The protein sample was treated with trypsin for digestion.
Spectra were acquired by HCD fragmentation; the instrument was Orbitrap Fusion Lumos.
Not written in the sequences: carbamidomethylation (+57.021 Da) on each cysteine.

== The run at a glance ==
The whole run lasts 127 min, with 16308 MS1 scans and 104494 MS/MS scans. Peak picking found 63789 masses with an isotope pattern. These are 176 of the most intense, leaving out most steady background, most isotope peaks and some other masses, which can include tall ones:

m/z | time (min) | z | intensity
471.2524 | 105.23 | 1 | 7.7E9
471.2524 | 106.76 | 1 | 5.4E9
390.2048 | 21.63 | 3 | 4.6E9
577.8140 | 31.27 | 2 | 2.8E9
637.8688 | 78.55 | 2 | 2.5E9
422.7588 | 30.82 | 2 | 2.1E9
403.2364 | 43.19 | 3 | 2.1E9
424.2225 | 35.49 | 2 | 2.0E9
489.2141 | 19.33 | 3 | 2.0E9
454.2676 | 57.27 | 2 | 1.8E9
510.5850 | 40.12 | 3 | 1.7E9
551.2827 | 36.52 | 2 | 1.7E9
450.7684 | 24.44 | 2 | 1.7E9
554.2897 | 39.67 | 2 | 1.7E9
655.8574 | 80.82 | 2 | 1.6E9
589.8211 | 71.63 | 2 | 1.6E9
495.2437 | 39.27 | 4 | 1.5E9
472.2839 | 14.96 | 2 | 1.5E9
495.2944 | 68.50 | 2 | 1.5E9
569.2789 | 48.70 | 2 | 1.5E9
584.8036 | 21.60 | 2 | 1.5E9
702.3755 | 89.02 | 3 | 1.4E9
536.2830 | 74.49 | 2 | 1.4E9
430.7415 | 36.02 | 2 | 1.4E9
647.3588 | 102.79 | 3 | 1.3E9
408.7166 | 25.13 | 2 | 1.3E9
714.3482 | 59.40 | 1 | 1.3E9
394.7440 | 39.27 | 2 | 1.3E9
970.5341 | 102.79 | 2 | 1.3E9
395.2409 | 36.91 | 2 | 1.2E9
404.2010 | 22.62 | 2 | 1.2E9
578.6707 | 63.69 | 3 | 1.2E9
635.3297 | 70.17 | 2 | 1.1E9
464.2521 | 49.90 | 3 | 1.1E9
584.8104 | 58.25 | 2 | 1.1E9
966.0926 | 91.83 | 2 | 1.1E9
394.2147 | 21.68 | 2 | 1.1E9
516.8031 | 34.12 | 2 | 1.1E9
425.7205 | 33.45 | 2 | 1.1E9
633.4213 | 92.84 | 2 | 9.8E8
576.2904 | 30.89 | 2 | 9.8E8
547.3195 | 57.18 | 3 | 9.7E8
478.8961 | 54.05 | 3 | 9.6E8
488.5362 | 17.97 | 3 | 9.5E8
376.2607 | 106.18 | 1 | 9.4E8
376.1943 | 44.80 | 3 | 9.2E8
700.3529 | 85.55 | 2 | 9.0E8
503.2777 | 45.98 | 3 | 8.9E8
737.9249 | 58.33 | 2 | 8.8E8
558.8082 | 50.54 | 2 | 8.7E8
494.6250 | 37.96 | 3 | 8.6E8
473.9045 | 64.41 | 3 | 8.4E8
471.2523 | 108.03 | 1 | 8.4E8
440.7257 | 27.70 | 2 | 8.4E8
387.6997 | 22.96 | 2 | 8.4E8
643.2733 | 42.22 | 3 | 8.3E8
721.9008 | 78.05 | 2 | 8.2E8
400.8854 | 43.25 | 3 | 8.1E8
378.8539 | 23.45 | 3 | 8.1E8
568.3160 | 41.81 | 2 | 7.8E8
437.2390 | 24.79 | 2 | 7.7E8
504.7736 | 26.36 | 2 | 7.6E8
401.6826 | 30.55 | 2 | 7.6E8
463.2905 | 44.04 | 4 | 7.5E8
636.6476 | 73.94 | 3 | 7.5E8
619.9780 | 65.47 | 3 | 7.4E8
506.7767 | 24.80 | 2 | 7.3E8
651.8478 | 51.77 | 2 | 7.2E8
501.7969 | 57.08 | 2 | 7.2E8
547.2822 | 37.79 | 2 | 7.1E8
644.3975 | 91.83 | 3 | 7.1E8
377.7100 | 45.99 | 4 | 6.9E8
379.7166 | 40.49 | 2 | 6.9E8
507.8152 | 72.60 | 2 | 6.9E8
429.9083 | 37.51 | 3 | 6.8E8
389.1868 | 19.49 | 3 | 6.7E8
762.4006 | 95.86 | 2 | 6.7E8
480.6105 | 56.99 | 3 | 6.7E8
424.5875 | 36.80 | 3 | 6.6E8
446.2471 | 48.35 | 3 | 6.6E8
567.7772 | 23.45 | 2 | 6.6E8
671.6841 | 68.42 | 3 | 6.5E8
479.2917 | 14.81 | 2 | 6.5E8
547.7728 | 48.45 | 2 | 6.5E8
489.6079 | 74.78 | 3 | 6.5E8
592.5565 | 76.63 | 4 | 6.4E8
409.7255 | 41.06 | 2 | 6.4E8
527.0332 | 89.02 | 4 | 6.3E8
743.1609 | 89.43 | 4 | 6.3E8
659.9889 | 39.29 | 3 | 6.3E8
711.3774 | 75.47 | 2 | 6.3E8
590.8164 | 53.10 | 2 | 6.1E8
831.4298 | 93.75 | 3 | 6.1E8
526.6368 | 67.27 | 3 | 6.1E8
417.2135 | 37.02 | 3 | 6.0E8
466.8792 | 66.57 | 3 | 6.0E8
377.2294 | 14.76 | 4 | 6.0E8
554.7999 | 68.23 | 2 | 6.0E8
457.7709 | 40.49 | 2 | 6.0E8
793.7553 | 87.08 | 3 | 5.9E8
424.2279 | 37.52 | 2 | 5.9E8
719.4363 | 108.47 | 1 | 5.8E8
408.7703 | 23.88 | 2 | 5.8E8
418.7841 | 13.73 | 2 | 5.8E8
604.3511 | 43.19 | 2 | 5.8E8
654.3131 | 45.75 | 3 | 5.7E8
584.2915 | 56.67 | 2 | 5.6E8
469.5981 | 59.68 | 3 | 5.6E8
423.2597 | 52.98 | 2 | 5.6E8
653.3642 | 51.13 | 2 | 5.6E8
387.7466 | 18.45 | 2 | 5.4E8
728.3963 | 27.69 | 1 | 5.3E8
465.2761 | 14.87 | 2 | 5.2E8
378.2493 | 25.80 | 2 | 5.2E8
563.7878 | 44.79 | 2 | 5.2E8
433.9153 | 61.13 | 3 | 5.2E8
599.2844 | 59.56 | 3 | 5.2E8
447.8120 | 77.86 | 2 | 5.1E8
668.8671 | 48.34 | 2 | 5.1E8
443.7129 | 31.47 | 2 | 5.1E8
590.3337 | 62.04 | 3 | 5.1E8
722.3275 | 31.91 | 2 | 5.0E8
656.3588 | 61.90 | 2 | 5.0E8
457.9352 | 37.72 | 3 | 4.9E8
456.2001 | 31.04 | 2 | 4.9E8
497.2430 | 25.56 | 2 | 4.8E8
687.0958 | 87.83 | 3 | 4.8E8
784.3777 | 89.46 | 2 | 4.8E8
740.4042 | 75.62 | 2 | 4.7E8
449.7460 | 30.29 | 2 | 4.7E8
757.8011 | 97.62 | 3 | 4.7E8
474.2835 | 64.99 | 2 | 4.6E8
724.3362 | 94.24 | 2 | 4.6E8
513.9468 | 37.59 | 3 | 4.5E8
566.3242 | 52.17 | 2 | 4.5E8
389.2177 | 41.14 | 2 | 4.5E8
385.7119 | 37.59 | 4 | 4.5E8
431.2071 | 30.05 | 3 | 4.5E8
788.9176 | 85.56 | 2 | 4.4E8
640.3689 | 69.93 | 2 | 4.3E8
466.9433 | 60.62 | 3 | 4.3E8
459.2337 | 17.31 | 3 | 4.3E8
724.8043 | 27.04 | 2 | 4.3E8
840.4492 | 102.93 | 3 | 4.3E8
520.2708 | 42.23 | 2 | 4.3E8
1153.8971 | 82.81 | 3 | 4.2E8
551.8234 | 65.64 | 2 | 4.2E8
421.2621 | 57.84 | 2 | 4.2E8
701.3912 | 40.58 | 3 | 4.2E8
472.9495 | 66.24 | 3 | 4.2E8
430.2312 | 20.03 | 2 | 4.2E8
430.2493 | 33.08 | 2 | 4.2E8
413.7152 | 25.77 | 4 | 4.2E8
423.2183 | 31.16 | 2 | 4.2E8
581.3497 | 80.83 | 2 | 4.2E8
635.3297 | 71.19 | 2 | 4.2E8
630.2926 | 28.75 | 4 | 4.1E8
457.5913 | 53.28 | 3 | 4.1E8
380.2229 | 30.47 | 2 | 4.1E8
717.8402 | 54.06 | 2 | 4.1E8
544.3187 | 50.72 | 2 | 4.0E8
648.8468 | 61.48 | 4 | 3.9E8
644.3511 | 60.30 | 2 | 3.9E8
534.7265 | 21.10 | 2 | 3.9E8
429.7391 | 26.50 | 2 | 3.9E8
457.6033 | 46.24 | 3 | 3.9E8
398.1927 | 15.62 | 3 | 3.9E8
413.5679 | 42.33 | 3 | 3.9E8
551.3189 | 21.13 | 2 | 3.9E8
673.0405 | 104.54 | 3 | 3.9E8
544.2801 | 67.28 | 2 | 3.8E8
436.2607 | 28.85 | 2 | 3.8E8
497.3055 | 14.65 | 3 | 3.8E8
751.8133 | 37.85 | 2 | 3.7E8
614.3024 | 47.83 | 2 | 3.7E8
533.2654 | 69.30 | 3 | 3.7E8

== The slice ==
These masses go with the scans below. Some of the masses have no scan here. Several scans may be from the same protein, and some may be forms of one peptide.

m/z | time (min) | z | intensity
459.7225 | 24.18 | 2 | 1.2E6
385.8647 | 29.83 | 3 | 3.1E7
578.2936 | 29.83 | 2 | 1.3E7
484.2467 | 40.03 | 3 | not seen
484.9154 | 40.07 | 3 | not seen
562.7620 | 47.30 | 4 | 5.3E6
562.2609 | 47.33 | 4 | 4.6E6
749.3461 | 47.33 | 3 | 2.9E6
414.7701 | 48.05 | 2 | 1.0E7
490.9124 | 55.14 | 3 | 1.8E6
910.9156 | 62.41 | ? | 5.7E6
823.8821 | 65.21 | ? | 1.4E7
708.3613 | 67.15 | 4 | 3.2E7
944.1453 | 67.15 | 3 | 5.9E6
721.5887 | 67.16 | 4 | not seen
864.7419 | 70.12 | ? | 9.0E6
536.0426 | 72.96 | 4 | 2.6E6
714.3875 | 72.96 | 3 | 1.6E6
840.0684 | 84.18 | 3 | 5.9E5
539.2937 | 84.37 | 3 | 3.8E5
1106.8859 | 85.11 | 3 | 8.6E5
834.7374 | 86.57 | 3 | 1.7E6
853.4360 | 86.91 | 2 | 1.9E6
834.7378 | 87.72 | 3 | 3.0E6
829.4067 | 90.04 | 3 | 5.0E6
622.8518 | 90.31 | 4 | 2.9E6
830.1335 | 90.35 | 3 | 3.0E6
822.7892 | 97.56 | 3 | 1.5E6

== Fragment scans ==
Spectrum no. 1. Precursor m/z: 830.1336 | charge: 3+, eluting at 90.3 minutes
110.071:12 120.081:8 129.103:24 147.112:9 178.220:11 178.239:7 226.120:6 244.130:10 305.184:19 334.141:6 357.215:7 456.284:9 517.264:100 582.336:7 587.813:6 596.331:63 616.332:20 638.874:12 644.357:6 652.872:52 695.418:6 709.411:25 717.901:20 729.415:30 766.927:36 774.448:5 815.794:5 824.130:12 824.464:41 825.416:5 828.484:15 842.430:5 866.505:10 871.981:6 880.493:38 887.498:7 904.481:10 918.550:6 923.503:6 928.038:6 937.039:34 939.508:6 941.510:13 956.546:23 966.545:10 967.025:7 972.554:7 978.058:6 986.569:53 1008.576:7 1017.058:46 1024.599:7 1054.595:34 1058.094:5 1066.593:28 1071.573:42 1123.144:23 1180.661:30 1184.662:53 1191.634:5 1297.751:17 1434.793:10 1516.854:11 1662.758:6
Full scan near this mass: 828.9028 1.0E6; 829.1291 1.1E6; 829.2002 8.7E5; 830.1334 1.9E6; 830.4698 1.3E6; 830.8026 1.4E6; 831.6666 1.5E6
Fragment matches:
147.112 y1 +K
305.184 y3 +SA
517.264 y5 +PD
616.332 y6 +V
729.415 y7 +L
828.484 y8 +V
956.546 y9 +Q
1071.573 y10 +D
1184.662 y11 +I
1297.751 y12 +L
1434.793 y13 +H
717.901 y13++
774.448 y14++ +I
966.545 y18++
1017.058 y19++ +T
1066.593 y20++ +V
1123.144 y21++ +I
1180.661 y22++ +D
244.130 b2 +KD
357.215 b3 +I
456.284 b4 +V
842.430 b8
941.510 b9 +V
1054.595 b10 +I
596.331 b11++ +H
652.872 b12++ +L
709.411 b13++ +I
766.927 b14++ +D
880.493 b16++ +QV
937.039 b17++ +L
986.569 b18++ +V
129.103 y1-H2O
939.508 y9-NH3
1058.094 y20-NH3++
226.120 b2-H2O
825.416 b8-NH3
923.503 b9-H2O
587.813 b11-NH3++
644.357 b12-NH3++
871.981 b16-NH3++
928.038 b17-H2O++
978.058 b18-NH3++
824.130 prec-H2O+++
824.464 prec-NH3+++
110.071 H immonium
Rank 1: KDIVTNNGVIHLIDQVLVPDSAK
Confidence: firm
Could also be: n/a

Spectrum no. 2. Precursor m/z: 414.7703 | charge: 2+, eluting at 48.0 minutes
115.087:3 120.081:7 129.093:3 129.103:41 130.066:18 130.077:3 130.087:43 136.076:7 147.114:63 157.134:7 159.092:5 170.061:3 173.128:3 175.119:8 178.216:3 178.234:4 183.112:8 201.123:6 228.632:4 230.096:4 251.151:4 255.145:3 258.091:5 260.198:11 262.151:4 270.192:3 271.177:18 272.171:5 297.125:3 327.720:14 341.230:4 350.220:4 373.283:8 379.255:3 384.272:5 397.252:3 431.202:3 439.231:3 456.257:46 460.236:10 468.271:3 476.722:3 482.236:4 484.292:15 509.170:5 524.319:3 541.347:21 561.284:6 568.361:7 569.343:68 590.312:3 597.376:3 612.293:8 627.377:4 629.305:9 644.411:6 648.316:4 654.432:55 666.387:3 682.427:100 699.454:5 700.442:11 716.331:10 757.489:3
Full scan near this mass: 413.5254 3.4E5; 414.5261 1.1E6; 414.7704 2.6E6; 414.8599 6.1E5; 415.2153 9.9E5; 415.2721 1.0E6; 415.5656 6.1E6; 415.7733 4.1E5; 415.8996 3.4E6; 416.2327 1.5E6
Fragment matches:
147.114 y1 +K
260.198 y2 +L
373.283 y3 +L
644.411 y5 +RD
757.489 y6 +L
379.255 y6++
341.230 b3 +ALR
456.257 b4 +D
228.632 b4++
569.343 b5 +L
682.427 b6 +L
129.103 y1-H2O
130.087 y1-NH3
627.377 y5-NH3
439.231 b4-NH3
157.134 a2
541.347 a5
654.432 a6
270.192 int(LR)
Rank 1: ALRDLLK
Confidence: firm
Could also be: n/a
Another precursor seems to contribute: VRVELSTGMPR [z=3] - y1 175.119, y2 272.171, y4 460.236, b4 484.292, y5 561.284, b5 597.376, y6 648.316

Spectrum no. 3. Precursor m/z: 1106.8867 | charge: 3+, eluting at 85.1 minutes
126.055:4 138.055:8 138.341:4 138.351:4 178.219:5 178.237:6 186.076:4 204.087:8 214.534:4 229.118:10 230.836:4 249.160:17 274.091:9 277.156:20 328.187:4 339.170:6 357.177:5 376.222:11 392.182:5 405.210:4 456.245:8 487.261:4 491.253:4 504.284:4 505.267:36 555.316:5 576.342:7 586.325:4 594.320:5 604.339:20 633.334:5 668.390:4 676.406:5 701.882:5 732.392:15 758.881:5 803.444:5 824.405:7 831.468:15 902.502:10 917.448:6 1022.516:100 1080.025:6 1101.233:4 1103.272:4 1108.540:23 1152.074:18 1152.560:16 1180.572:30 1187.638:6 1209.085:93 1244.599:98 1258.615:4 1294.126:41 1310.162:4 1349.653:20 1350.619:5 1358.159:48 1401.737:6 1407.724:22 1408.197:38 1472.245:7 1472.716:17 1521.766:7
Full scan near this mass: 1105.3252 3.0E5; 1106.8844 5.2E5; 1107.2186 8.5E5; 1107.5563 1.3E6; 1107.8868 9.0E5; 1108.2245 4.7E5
Fragment matches:
676.406 y6
1187.638 y10
594.320 y10++
1401.737 y12 +VD
758.881 y13++ +D
824.405 y14++ +M
917.448 y15++ +W
1022.516 y17++ +PL
1080.025 y18++ +D
1108.540 y19++ +G
1152.074 y20++ +S
1180.572 y21++ +G
1209.085 y22++ +G
1244.599 y23++ +A
1294.126 y24++ +V
1358.159 y25++ +Q
1521.766 y28++ +VEV
277.156 b2 +YI
376.222 b3 +V
505.267 b4 +E
604.339 b5 +V
732.392 b6 +Q
831.468 b7 +V
902.502 b8 +A
1349.653 y25-NH3++
487.261 b4-H2O
586.325 b5-H2O
1258.615 b13-NH3
249.160 a2
576.342 a5
229.118 int(VE)
328.187 int(VEV)
339.170 int(EVQ-H2O)
357.177 int(EVQ)
456.245 int(VEVQ)
Rank 1: YIVEVQVAGGSGDPLWMDVDRPEETSTIVR
Confidence: firm
Could also be: n/a

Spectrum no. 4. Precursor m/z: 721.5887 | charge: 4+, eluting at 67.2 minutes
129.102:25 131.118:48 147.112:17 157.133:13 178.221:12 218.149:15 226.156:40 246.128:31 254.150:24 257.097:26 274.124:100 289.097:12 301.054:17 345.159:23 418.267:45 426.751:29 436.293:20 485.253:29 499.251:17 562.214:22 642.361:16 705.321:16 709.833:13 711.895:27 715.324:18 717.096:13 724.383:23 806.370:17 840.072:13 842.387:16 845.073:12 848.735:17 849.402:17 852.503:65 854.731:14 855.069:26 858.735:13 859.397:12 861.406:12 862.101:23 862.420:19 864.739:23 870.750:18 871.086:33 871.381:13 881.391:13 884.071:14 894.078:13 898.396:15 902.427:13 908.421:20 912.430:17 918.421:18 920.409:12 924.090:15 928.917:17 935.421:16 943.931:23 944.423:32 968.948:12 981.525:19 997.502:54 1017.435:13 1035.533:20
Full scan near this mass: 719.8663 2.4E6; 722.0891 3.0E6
Fragment matches:
147.112 y1 +K
218.149 y2 +A
418.267 y4 +SI
642.361 y6 +SH
852.503 y8 +PL
426.751 y8++
981.525 y9 +E
943.931 y17++
870.750 y24+++
924.090 y25+++ +C
274.124 b2 +LC
345.159 b3 +A
562.214 b5 +GC
997.502 b9
499.251 b9++
129.102 y1-H2O
935.421 y17-NH3++
246.128 a2
717.096 prec-H2O++++
289.097 int(CAG)
436.293 int(PKPI)
871.086 y24+++ isotope
Rank 1: LCAGCPKPIPVDSPDLEEPLSHSIAK plus an iron(III) ion in place of three protons (+52.911 Da), site not determined
Confidence: tentative
Could also be: n/a

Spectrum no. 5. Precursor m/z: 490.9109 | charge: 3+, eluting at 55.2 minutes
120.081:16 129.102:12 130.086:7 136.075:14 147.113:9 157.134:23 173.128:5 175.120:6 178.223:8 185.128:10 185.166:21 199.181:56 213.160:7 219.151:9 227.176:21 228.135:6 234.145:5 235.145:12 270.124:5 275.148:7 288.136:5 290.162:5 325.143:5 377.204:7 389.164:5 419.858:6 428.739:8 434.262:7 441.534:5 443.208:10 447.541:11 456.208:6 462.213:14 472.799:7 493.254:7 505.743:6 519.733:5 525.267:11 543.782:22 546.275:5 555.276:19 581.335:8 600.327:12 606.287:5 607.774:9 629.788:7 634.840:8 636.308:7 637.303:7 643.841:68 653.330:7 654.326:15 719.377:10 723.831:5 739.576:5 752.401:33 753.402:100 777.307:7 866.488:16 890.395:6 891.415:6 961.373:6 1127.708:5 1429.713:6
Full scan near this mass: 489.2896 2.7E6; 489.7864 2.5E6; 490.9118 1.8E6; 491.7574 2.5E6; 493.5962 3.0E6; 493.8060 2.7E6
Fragment matches:
147.113 y1 +K
234.145 y2 +S
434.262 y4 +VT
581.335 y5 +F
629.788 y10++
213.160 b2 +LV
777.307 b6
389.164 b6++
890.395 b7 +L
129.102 y1-H2O
130.086 y1-NH3
185.166 a2
120.081 F immonium
Rank 1: LVPREELFVTSK plus an iron(III) ion in place of three protons (+52.911 Da), site not determined
Confidence: tentative
Could also be: n/a

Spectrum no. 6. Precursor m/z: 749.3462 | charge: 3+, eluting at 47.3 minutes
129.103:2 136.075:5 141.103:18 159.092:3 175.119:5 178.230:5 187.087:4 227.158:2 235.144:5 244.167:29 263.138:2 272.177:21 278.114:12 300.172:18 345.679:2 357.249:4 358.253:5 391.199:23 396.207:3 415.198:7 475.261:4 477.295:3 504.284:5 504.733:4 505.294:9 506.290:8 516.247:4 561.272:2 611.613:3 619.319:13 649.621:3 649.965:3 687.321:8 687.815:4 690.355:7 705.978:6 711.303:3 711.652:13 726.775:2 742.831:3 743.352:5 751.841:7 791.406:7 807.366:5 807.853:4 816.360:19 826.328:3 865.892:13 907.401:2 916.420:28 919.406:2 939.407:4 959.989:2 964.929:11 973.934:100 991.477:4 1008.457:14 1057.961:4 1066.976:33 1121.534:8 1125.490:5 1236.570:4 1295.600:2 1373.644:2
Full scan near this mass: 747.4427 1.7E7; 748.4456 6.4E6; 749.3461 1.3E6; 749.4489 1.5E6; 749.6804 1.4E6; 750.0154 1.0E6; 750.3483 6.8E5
Fragment matches:
175.119 y1 +R
475.261 y4 +GKD
619.319 y6 +GS
690.355 y7 +A
345.679 y7++
791.406 y8 +T
396.207 y8++
1008.457 y10 +GC
504.733 y10++
1121.534 y11 +I
561.272 y11++
1236.570 y12 +D
1373.644 y13 +H
687.321 y13++
751.841 y14++ +E
816.360 y15++ +E
865.892 y16++ +V
916.420 y17++ +T
973.934 y18++ +D
649.621 y18+++
1066.976 y19++ +W
711.652 y19+++
300.172 b2 +IW
415.198 b3 +D
516.247 b4 +T
1125.490 b9
1295.600 b11 +IG
742.831 y14-H2O++
807.366 y15-H2O++
807.853 y15-NH3++
964.929 y18-H2O++
1057.961 y19-H2O++
272.177 a2
743.352 prec-H2O+++
159.092 W immonium
Rank 1: IWDTVEEHDIGCTAGSGKDR
Confidence: firm
Could also be: n/a

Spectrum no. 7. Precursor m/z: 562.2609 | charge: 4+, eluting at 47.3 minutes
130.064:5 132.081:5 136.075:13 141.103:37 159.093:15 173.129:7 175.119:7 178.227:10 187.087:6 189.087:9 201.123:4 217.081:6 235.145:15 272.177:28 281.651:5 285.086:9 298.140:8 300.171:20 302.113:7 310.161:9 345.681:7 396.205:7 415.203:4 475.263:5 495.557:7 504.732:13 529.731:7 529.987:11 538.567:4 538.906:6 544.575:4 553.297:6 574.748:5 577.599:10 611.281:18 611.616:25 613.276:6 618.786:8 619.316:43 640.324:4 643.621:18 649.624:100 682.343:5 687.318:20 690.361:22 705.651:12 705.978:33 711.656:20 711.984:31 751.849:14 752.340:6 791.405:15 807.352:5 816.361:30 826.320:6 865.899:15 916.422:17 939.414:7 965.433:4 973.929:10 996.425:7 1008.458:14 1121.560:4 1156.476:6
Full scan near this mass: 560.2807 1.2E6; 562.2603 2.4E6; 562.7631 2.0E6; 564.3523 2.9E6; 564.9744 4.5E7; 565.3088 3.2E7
Same neutral mass as scan 6, in a different charge state and at about the same time. Recurring here: scan 6's y13++, y14++, y15++, y16++, y17++, y18++, y18+++ and y19+++.
Fragment matches:
175.119 y1 +R
475.263 y4 +GKD
159.093 y4+++
281.651 y5++ +S
619.316 y6 +G
310.161 y6++
690.361 y7 +A
345.681 y7++
791.405 y8 +T
396.205 y8++
1008.458 y10 +GC
504.732 y10++
618.786 y12++ +DI
687.318 y13++ +H
751.849 y14++ +E
816.361 y15++ +E
544.575 y15+++
865.899 y16++ +V
577.599 y16+++
916.422 y17++ +T
611.281 y17+++
973.929 y18++ +D
649.624 y18+++
711.656 y19+++ +W
300.171 b2 +IW
415.203 b3 +D
807.352 y15-H2O++
965.433 y18-NH3++
272.177 a2
173.129 int(TV-CO)
189.087 int(DT-CO)
201.123 int(TV)
217.081 int(DT)
302.113 int(WD)
611.616 y17+++ isotope
Rank 1: IWDTVEEHDIGCTAGSGKDR
Confidence: firm
Could also be: n/a

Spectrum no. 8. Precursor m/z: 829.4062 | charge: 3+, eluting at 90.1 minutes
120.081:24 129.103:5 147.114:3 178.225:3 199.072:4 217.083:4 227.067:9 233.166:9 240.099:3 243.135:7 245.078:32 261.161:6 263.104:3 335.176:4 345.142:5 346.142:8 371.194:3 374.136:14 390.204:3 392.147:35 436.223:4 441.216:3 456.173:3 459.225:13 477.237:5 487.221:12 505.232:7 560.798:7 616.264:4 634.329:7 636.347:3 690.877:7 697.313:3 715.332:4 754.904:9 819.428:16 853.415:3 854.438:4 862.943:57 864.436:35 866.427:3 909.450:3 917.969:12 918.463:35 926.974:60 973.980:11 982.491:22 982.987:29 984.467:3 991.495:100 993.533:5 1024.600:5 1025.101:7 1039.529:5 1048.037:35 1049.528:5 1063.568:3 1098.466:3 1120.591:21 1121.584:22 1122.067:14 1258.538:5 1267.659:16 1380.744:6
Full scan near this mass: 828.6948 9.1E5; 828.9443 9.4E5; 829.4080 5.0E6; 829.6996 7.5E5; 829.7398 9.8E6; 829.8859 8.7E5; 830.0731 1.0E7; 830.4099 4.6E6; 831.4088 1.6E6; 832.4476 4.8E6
Fragment matches:
147.114 y1 +K
335.176 y3 +GM
436.223 y4 +T
636.347 y6 +SL
864.436 y8 +PM
1063.568 y10 +AK
1120.591 y11 +G
560.798 y11++
1267.659 y12 +F
634.329 y12++
1380.744 y13 +L
690.877 y13++
754.904 y14++ +Q
819.428 y15++ +E
862.943 y16++ +S
926.974 y17++ +Q
991.495 y18++ +E
1048.037 y19++ +L
245.078 b2 +ED
392.147 b3 +F
505.232 b4 +L
129.103 y1-H2O
854.438 y16-NH3++
917.969 y17-H2O++
918.463 y17-NH3++
982.491 y18-H2O++
982.987 y18-NH3++
1039.529 y19-NH3++
227.067 b2-H2O
374.136 b3-H2O
487.221 b4-H2O
616.264 b5-H2O
217.083 a2
477.237 a4
233.166 int(FL-CO)
243.135 int(LE)
261.161 int(FL)
263.104 int(DF)
345.142 int(EQS)
371.194 int(LEQ)
390.204 int(FLE)
120.081 F immonium
Rank 1: EDFLEQSEQLFGAKPMSLTGMK
Confidence: firm
Could also be: n/a

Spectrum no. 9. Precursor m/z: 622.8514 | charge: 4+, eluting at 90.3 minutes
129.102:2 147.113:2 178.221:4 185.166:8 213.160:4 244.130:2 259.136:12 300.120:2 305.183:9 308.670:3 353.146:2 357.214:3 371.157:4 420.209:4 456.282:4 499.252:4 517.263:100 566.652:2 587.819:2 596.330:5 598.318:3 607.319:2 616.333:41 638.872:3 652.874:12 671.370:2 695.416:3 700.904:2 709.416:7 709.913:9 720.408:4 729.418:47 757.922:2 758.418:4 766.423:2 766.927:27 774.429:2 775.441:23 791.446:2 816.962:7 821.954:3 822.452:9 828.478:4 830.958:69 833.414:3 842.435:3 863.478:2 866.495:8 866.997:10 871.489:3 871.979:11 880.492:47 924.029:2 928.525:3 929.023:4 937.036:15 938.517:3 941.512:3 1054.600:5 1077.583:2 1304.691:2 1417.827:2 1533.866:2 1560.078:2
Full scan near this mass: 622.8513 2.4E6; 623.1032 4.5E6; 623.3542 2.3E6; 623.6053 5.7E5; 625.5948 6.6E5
The same neutral mass as scan 1, in a different charge state and at about the same time. Shared peaks include scan 1's b16++, b17++, y1, y3, y5, y6, y7 and y8.
Fragment matches:
147.113 y1 +K
305.183 y3 +SA
420.209 y4 +D
517.263 y5 +P
259.136 y5++
616.333 y6 +V
308.670 y6++
729.418 y7 +L
828.478 y8 +V
244.130 b2 +KD
357.214 b3 +I
456.282 b4 +V
671.370 b6 +TN
842.435 b8 +NG
941.512 b9 +V
1054.600 b10 +I
596.330 b11++ +H
652.874 b12++ +L
1417.827 b13 +I
709.416 b13++
766.927 b14++ +D
830.958 b15++ +Q
880.492 b16++ +V
937.036 b17++ +L
129.102 y1-H2O
499.252 y5-H2O
598.318 y6-H2O
587.819 b11-NH3++
700.904 b13-NH3++
757.922 b14-H2O++
758.418 b14-NH3++
821.954 b15-H2O++
822.452 b15-NH3++
871.489 b16-H2O++
871.979 b16-NH3++
928.525 b17-NH3++
185.166 int(IV-CO)
213.160 int(IV)
300.120 int(PDS)
371.157 int(PDSA)
709.913 b13++ isotope
929.023 b17-NH3++ isotope
Rank 1: KDIVTNNGVIHLIDQVLVPDSAK
Confidence: firm
Could also be: n/a
Another precursor seems to contribute: RDALEFTPFAIEVGFR [z=3] - y5 607.319, y6 720.408, y7 791.446, b7 833.414, y8 938.517

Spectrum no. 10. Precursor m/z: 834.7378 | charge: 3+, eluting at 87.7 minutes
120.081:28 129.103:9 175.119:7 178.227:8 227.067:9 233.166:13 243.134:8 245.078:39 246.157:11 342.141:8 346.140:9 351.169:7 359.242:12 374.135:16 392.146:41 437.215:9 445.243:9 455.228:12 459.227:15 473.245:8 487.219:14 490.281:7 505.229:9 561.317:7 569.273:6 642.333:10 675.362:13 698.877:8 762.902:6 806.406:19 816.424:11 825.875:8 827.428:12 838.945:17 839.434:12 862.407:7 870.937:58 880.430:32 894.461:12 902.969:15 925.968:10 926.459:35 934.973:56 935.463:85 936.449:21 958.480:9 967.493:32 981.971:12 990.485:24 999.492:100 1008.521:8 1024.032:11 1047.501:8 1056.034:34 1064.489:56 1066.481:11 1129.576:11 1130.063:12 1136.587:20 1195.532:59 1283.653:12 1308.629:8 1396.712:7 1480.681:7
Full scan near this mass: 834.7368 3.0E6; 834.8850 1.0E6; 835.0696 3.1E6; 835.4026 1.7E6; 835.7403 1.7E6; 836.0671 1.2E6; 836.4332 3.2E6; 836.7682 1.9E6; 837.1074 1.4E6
Against scan 8, this peptide measures about 15.99 Da heavier. The peaks in common include scan 8's b2, b3 and b4. Shifted by that mass, divided by the ion's charge: that scan's y3 to 351.169, y8 to 880.430, y11 to 1136.587, y12 to 1283.653, y12++ to 642.333.
Fragment matches:
351.169 y3 +GM[Oxidation]K
880.430 y8
1008.521 y9 +K
1136.587 y11 +GA
1283.653 y12 +F
642.333 y12++
1396.712 y13 +L
698.877 y13++
762.902 y14++ +Q
827.428 y15++ +E
870.937 y16++ +S
934.973 y17++ +Q
999.492 y18++ +E
1056.034 y19++ +L
1129.576 y20++ +F
245.078 b2 +ED
392.146 b3 +F
505.229 b4 +L
129.103 y1-H2O
862.407 y8-H2O
838.945 y16-CH4SO++
902.969 y17-CH4SO++
925.968 y17-H2O++
926.459 y17-NH3++
967.493 y18-CH4SO++
990.485 y18-H2O++
1024.032 y19-CH4SO++
1047.501 y19-NH3++
227.067 b2-H2O
374.135 b3-H2O
487.219 b4-H2O
243.134 int(LE)
120.081 F immonium
Rank 1: EDFLEQSEQLFGAKPMSLTGM[Oxidation]K
Confidence: good
Could also be: EDFLEQSEQLFGAKPM[Oxidation]SLTGMK, speculative
Another precursor seems to contribute: STGGGLMEEMNAMLAR [z=2] - y1 175.119, y2 246.157, y3 359.242, y4 490.281, y5 561.317, y6 675.362, y7 806.406, y9 1064.489, y10 1195.532

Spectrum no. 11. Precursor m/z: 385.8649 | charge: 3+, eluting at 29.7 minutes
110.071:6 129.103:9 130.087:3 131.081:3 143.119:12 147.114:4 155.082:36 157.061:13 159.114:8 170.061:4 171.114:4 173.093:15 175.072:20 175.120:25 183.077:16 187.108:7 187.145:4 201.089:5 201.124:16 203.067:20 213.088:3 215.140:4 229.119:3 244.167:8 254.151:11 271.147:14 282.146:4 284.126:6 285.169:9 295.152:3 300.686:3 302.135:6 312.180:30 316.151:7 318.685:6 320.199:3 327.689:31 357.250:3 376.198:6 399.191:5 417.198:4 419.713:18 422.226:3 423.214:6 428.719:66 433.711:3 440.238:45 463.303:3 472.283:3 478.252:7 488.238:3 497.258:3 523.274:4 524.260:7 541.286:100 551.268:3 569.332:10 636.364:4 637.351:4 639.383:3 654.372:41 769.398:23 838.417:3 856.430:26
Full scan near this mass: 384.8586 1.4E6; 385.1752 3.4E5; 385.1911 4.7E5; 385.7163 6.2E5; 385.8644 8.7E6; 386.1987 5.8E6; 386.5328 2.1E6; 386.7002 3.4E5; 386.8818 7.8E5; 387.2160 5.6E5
Fragment matches:
175.120 y1 +R
312.180 y2 +H
440.238 y3 +Q
541.286 y4 +T
271.147 y4++
654.372 y5 +L
327.689 y5++
769.398 y6 +D
856.430 y7 +S
428.719 y7++
478.252 y8++ +V
201.089 b2 +EA
295.152 y2-NH3
422.226 y3-H2O
423.214 y3-NH3
523.274 y4-H2O
524.260 y4-NH3
636.364 y5-H2O
318.685 y5-H2O++
376.198 y6-H2O++
838.417 y7-H2O
419.713 y7-H2O++
183.077 b2-H2O
282.146 b3-H2O
173.093 a2
143.119 int(AV-CO)
159.114 int(VS-CO)
171.114 int(AV)
175.072 int(SD-CO)
187.108 int(VS)
187.145 int(LT-CO)
201.124 int(DL-CO)
203.067 int(SD)
215.140 int(LT)
229.119 int(DL)
284.126 int(VSD-H2O)
302.135 int(VSD)
316.151 int(SDL)
417.198 int(SDLT)
110.071 H immonium
Rank 1: EAVSDLTQHR
Confidence: firm
Could also be: n/a

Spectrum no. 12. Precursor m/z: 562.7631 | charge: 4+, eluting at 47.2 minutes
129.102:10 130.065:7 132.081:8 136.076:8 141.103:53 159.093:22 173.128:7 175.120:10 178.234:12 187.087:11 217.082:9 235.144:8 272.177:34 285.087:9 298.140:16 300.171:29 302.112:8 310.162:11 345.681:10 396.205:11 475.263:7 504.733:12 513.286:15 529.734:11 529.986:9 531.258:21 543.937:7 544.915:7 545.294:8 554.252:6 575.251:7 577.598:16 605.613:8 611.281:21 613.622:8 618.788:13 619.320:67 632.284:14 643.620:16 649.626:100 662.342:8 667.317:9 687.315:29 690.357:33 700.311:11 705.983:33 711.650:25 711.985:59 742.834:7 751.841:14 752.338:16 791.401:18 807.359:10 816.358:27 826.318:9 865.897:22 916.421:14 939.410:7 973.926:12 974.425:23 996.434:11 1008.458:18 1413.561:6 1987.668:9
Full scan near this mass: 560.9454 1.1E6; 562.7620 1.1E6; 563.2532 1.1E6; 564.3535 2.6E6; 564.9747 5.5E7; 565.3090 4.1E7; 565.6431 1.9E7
Fragment matches:
175.120 y1 +R
475.263 y4 +GKD
159.093 y4+++
619.320 y6 +GS
310.162 y6++
690.357 y7 +A
345.681 y7++
791.401 y8 +T
396.205 y8++
1008.458 y10 +GC
504.733 y10++
618.788 y12++ +DI
687.315 y13++ +H
751.841 y14++ +E
816.358 y15++ +E
865.897 y16++ +V
577.598 y16+++
916.421 y17++ +T
611.281 y17+++
973.926 y18++ +D
649.626 y18+++
711.650 y19+++ +W
300.171 b2 +IW
742.834 y14-H2O++
807.359 y15-H2O++
272.177 a2
217.082 int(DT)
302.112 int(WD)
711.985 y19+++ isotope
752.338 y14++ isotope
974.425 y18++ isotope
Rank 1: IWDTVEEHDIGCTAGSGKDR via the M+2 peak
Confidence: firm
Could also be: n/a

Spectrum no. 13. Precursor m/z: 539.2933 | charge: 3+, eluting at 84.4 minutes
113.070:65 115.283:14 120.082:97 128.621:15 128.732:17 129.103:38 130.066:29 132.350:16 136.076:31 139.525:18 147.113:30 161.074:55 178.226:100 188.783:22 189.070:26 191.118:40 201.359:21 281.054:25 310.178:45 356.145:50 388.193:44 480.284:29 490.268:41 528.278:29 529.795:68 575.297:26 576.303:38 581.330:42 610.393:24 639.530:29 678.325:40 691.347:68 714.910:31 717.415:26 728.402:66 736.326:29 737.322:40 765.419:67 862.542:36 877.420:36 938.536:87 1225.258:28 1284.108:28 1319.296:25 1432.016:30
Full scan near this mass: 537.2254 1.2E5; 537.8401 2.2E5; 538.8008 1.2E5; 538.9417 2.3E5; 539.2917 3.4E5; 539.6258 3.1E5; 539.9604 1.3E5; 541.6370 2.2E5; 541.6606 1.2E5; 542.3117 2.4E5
Fragment matches:
147.113 y1 +K
310.178 y2 +Y
480.284 y4 +AV
581.330 y5 +T
728.402 y6 +F
938.536 y8 +PL
189.070 b2 +GM
678.325 b6
388.193 b7++ +P
129.103 y1-H2O
161.074 a2
490.268 int(VDKF)
120.082 F immonium
136.076 Y immonium
Rank 1: GMVDKFPLFTAVYK
Confidence: firm
Could also be: n/a

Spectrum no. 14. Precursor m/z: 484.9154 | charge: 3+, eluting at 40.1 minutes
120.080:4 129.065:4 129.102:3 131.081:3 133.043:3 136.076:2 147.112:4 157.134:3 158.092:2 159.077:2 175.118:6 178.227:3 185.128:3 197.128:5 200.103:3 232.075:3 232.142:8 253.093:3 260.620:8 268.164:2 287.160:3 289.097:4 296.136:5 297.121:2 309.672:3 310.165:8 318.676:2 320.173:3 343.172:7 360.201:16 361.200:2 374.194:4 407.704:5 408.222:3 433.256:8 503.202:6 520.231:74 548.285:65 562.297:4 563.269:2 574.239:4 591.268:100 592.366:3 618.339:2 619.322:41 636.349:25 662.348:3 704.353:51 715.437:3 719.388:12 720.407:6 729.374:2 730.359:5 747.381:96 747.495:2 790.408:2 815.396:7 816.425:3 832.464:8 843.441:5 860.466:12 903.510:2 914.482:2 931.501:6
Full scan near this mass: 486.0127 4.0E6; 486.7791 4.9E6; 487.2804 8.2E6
Fragment matches:
175.118 y1 +R
232.142 y2 +G
360.201 y3 +Q
520.231 y4 +C
260.620 y4++
591.268 y5 +A
296.136 y5++
704.353 y6 +L
320.173 b2 +RY
433.256 b3 +L
548.285 b4 +D
619.322 b5 +A
310.165 b5++
747.381 b6 +Q
374.194 b6++
860.466 b7 +L
931.501 b8 +A
158.092 y1-NH3
343.172 y3-NH3
503.202 y4-NH3
574.239 y5-NH3
729.374 b6-H2O
730.359 b6-NH3
843.441 b7-NH3
914.482 b8-NH3
719.388 a6
903.510 a8
157.134 int(LA-CO)
185.128 int(LA)
200.103 int(AQ)
232.075 int(AC)
289.097 int(CQ)
133.043 C(cam) immonium
136.076 Y immonium
Rank 1: RYLDAQLACQGR via the M+2 peak
Confidence: firm
Could also be: n/a

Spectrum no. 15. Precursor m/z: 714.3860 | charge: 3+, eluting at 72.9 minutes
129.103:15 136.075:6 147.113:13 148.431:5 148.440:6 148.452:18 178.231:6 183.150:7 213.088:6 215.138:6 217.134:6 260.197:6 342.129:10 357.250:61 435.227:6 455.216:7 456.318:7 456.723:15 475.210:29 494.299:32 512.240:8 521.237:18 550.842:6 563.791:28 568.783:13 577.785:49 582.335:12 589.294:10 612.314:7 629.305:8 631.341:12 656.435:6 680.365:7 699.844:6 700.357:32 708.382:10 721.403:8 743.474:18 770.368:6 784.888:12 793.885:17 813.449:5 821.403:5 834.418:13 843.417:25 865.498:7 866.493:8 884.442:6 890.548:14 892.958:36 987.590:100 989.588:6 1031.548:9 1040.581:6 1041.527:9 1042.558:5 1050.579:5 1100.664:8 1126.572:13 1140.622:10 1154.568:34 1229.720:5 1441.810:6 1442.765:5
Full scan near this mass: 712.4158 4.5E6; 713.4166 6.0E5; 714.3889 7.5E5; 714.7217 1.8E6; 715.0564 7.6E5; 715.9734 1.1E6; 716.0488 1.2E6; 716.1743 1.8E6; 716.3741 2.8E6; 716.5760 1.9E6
Fragment matches:
147.113 y1 +K
260.197 y2 +L
357.250 y3 +P
456.318 y4 +V
656.435 y6 +TV
743.474 y7 +S
890.548 y8 +F
987.590 y9 +P
494.299 y9++
1100.664 y10 +L
550.842 y10++
1229.720 y11 +E
1441.810 y13 +PD
721.403 y13++
1042.558 y18++
475.210 b4
700.357 b6 +PK
456.723 b8++ +PD
521.237 b9++ +E
1154.568 b10 +L
577.785 b10++
699.844 b12++ +PF
793.885 b14++ +ST
843.417 b15++ +V
892.958 b16++ +V
129.103 y1-H2O
512.240 b9-H2O++
568.783 b10-H2O++
784.888 b14-H2O++
834.418 b15-H2O++
884.442 b16-NH3++
1126.572 a10
708.382 prec-H2O+++
213.088 int(PD)
342.129 int(PDE)
435.227 int(FSTV)
455.216 int(PDEL)
680.365 int(PKPDEL)
Rank 1: GRTCPKPDELPFSTVVPLK
Confidence: firm
Could also be: n/a

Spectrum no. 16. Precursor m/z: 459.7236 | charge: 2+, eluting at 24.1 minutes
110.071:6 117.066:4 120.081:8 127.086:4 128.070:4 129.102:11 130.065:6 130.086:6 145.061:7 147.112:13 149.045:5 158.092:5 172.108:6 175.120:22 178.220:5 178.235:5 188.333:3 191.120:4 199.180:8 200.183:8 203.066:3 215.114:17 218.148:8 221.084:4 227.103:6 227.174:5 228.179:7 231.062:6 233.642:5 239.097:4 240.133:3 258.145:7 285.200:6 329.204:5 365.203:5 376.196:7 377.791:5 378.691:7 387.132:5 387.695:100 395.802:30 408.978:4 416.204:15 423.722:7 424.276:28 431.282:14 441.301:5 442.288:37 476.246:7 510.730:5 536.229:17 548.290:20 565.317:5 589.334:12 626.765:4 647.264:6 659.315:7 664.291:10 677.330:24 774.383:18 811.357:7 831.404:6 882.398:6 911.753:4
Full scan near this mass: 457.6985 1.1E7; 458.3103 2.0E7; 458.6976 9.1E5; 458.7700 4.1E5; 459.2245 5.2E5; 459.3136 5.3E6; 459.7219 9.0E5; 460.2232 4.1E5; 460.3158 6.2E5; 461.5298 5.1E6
Fragment matches:
147.112 y1 +K
218.148 y2 +A
548.290 y5 +CGL
677.330 y6 +E
774.383 y7 +P
387.695 y7++
831.404 y8 +G
416.204 y8++
145.061 b2 +SG
129.102 y1-H2O
130.086 y1-NH3
659.315 y6-H2O
378.691 y7-H2O++
117.066 a2
387.132 int(PEC)
Rank 1: SGPECGLAK
Confidence: firm
Could also be: n/a

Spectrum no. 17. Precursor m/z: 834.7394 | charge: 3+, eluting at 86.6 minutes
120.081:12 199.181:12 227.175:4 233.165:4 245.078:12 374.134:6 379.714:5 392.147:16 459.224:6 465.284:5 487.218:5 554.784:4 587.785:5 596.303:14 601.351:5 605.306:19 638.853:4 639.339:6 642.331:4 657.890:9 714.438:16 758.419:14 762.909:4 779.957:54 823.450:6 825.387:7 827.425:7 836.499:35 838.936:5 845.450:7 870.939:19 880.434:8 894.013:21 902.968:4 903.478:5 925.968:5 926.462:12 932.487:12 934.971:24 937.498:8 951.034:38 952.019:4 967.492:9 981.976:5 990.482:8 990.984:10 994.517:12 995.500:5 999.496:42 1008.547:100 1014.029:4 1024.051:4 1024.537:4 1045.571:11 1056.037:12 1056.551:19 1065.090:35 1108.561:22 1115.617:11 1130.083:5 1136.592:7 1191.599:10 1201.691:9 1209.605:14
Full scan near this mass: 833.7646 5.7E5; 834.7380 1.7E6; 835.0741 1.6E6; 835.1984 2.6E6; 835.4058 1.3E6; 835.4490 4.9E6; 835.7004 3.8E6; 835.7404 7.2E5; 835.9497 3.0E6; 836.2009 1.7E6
Same precursor as scan 10. A modification may sit on another residue here, which would move the fragments between the two sites. Shared peaks include that scan's y11, y12++, y14++, y15++, y16++, y17++, y18++ and y19++.
Fragment matches:
880.434 y8
1136.592 y11 +GAK
642.331 y12++ +F
762.909 y14++ +QL
827.425 y15++ +E
870.939 y16++ +S
934.971 y17++ +Q
999.496 y18++ +E
1056.037 y19++ +L
245.078 b2 +ED
392.147 b3 +F
902.968 y17-CH4SO++
925.968 y17-H2O++
926.462 y17-NH3++
967.492 y18-CH4SO++
990.482 y18-H2O++
990.984 y18-NH3++
374.134 b3-H2O
487.218 b4-H2O
120.081 F immonium
Rank 1: EDFLEQSEQLFGAKPM[Oxidation]SLTGMK
Confidence: tentative
Could also be: EDFLEQSEQLFGAKPMSLTGM[Oxidation]K, speculative

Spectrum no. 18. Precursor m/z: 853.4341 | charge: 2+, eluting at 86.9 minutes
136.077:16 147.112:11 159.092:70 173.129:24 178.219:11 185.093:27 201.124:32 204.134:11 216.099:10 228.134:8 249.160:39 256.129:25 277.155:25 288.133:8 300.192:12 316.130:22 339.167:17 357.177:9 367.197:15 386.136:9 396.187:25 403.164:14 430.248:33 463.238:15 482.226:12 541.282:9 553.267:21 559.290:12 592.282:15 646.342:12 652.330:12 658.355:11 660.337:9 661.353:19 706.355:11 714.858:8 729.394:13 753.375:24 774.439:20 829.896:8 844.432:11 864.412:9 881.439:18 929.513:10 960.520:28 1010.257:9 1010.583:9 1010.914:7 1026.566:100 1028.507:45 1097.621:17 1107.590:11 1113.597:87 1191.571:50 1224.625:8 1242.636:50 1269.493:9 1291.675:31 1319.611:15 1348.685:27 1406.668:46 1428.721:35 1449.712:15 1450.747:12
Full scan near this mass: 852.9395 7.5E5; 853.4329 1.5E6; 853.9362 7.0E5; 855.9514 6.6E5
Fragment matches:
147.112 y1 +K
204.134 y2 +G
367.197 y3 +Y
482.226 y4 +D
553.267 y5 +A
652.330 y6 +V
753.375 y7 +T
881.439 y8 +Q
1028.507 y9 +F
1191.571 y10 +Y
1319.611 y11 +Q
1406.668 y12 +S
201.124 b2 +SL
300.192 b3 +V
1224.625 b11
864.412 y8-NH3
660.337 b6-H2O
173.129 a2
844.432 prec-H2O++
136.077 Y immonium
Rank 1: SLVSQYFQTVADYGK
Confidence: good
Could also be: n/a

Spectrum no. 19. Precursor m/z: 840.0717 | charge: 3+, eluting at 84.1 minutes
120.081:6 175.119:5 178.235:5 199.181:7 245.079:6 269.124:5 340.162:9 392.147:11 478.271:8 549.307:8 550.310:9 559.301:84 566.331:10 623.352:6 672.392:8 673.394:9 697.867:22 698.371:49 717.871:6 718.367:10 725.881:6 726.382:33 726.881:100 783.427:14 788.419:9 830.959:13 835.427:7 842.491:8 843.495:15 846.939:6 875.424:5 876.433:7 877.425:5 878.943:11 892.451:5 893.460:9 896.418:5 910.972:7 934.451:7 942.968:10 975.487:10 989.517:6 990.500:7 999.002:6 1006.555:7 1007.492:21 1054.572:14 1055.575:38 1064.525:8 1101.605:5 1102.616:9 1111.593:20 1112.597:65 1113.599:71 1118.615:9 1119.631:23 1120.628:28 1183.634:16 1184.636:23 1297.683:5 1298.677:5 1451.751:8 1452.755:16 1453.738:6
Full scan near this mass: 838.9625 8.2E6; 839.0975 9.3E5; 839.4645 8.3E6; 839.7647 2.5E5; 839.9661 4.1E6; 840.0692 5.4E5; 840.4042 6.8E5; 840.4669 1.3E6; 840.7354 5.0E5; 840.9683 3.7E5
Against scan 10, this peptide measures about 16.00 Da heavier. The peaks in common include that scan's b2 and b3. Shifted by that mass, divided by the ion's charge: that scan's y8 to 896.418, y15++ to 835.427, y16++ to 878.943, y17++ to 942.968, y18++ to 1007.492.
Fragment matches:
896.418 y8
835.427 y15++
878.943 y16++ +S
942.968 y17++ +Q
1007.492 y18++ +E
245.079 b2 +ED
392.147 b3 +F
697.867 y13-H2O++
698.371 y13-NH3++
846.939 y16-CH4SO++
910.972 y17-CH4SO++
934.451 y17-NH3++
975.487 y18-CH4SO++
120.081 F immonium
Rank 1: EDFLEQSEQLFGAKPM[Oxidation]SLTGM[Oxidation]K
Confidence: good
Could also be: n/a
Another precursor seems to contribute: LLGPNAGPDGLIPWTR [z=2] - y1 175.119, y4 559.301, b6 566.331, b7 623.352, y5 672.392, y7 842.491, y9 1054.572, y10 1111.593

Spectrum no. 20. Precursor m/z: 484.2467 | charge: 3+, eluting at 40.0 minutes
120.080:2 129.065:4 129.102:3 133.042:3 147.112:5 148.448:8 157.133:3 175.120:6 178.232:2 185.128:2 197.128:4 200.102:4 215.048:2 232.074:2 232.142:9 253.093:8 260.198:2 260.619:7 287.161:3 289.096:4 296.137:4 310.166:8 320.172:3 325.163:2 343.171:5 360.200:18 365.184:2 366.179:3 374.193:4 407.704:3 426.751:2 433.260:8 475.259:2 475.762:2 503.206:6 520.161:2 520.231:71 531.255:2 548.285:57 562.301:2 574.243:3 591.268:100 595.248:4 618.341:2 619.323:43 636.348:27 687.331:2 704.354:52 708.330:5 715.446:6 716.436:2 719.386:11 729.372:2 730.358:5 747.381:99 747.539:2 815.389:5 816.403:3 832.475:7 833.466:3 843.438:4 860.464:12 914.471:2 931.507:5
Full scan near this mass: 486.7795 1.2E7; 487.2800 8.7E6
Fragment matches:
175.120 y1 +R
232.142 y2 +G
360.200 y3 +Q
520.231 y4 +C
260.619 y4++
591.268 y5 +A
296.137 y5++
704.354 y6 +L
320.172 b2 +RY
433.260 b3 +L
548.285 b4 +D
619.323 b5 +A
310.166 b5++
747.381 b6 +Q
374.193 b6++
860.464 b7 +L
931.507 b8 +A
343.171 y3-NH3
503.206 y4-NH3
574.243 y5-NH3
687.331 y6-NH3
815.389 y7-NH3
531.255 b4-NH3
729.372 b6-H2O
730.358 b6-NH3
365.184 b6-H2O++
843.438 b7-NH3
914.471 b8-NH3
719.386 a6
832.475 a7
157.133 int(LA-CO)
185.128 int(LA)
200.102 int(AQ)
232.074 int(AC)
289.096 int(CQ)
133.042 C(cam) immonium
Rank 1: RYLDAQLACQGR
Confidence: firm
Could also be: n/a

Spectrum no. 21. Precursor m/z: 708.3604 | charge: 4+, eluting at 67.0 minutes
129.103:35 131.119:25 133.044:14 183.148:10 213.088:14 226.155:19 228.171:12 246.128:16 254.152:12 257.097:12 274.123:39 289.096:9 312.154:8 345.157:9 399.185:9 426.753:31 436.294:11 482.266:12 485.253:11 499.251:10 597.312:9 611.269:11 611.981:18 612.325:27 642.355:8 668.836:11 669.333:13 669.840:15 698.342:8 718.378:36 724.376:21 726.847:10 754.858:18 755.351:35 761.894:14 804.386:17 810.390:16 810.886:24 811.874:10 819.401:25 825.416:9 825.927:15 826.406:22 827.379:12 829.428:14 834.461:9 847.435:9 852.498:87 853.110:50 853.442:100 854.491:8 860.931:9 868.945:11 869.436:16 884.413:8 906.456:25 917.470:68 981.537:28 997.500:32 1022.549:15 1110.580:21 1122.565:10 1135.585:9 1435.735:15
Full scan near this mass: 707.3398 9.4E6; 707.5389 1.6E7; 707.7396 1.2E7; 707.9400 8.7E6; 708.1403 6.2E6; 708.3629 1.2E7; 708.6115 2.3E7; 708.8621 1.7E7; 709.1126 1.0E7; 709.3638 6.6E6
Fragment matches:
642.355 y6
852.498 y8 +PL
426.753 y8++
981.537 y9 +E
1110.580 y10 +E
612.325 y11++ +L
669.840 y12++ +D
1435.735 y13 +P
718.378 y13++
761.894 y14++ +S
819.401 y15++ +D
868.945 y16++ +V
917.470 y17++ +P
611.981 y17+++
1022.549 y19++ +PI
829.428 y23+++
853.110 y24+++ +A
906.456 y25+++ +C
274.123 b2 +LC
345.157 b3 +A
884.413 b8
997.500 b9 +I
499.251 b9++
597.312 b11++ +PV
698.342 b13++ +DS
804.386 b15++ +PD
860.931 b16++ +L
129.103 y1-H2O
482.266 y9-H2O++
810.390 y15-H2O++
810.886 y15-NH3++
246.128 a2
213.088 int(PD)
226.155 int(PK)
289.096 int(CAG)
312.154 int(PVD)
436.294 int(PKPI)
611.269 int(PVDSPD)
133.044 C(cam) immonium
853.442 y24+++ isotope
Rank 1: LCAGCPKPIPVDSPDLEEPLSHSIAK
Confidence: firm
Could also be: n/a

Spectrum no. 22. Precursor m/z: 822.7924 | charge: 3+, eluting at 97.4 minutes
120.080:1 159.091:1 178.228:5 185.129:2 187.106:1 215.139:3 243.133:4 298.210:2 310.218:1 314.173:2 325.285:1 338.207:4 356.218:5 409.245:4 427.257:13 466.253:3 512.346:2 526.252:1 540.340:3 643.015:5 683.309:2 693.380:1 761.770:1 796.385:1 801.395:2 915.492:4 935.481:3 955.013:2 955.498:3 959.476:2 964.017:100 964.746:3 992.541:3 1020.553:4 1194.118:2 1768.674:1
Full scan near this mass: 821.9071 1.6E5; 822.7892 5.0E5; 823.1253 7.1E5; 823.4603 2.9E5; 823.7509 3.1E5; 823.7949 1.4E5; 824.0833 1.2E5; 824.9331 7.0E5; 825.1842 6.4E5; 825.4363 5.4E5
Fragment matches:
466.253 y4
693.380 y6 +VQ
992.541 y8 +LW
915.492 y17++
964.017 y18++ +P
1020.553 y19++ +L
243.133 b2 +EI
356.218 b3 +L
427.257 b4 +A
540.340 b5 +L
955.013 y18-H2O++
955.498 y18-NH3++
338.207 b3-H2O
409.245 b4-H2O
215.139 a2
512.346 a5
185.129 int(LA)
159.091 W immonium
Rank 1: EILALPPTGPGSLLDLWVQPHGR
Confidence: good
Could also be: n/a

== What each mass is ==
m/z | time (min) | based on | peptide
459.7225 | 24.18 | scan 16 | SGPECGLAK
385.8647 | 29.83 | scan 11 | EAVSDLTQHR
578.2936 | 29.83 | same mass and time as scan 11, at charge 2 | EAVSDLTQHR
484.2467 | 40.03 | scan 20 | RYLDAQLACQGR
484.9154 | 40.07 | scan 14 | RYLDAQLACQGR via the M+2 peak
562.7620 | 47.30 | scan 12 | IWDTVEEHDIGCTAGSGKDR via the M+2 peak
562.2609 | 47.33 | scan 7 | IWDTVEEHDIGCTAGSGKDR
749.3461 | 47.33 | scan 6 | IWDTVEEHDIGCTAGSGKDR
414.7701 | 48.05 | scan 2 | ALRDLLK
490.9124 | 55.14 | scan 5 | LVPREELFVTSK + an iron(III) ion in place of three protons (+52.911 Da) (site open) (only a guess)
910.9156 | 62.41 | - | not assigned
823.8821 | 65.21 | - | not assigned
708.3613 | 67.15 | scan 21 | LCAGCPKPIPVDSPDLEEPLSHSIAK
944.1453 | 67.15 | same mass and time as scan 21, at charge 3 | LCAGCPKPIPVDSPDLEEPLSHSIAK
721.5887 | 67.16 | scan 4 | LCAGCPKPIPVDSPDLEEPLSHSIAK, carrying an iron(III) ion in place of three protons (+52.911 Da) at an undetermined site (only a guess)
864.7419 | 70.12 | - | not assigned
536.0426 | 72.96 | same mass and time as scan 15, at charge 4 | GRTCPKPDELPFSTVVPLK
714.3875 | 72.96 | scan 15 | GRTCPKPDELPFSTVVPLK
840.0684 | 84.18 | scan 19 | EDFLEQSEQLFGAKPM[Oxidation]SLTGM[Oxidation]K
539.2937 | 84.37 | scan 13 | GMVDKFPLFTAVYK
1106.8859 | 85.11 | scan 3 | YIVEVQVAGGSGDPLWMDVDRPEETSTIVR
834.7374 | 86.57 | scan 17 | EDFLEQSEQLFGAKPM[Oxidation]SLTGMK (site uncertain)
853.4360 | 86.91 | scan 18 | SLVSQYFQTVADYGK
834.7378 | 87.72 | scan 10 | EDFLEQSEQLFGAKPMSLTGM[Oxidation]K (site uncertain)
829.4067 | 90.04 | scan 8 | EDFLEQSEQLFGAKPMSLTGMK
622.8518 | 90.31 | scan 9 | KDIVTNNGVIHLIDQVLVPDSAK
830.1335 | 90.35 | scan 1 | KDIVTNNGVIHLIDQVLVPDSAK
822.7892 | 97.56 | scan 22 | EILALPPTGPGSLLDLWVQPHGR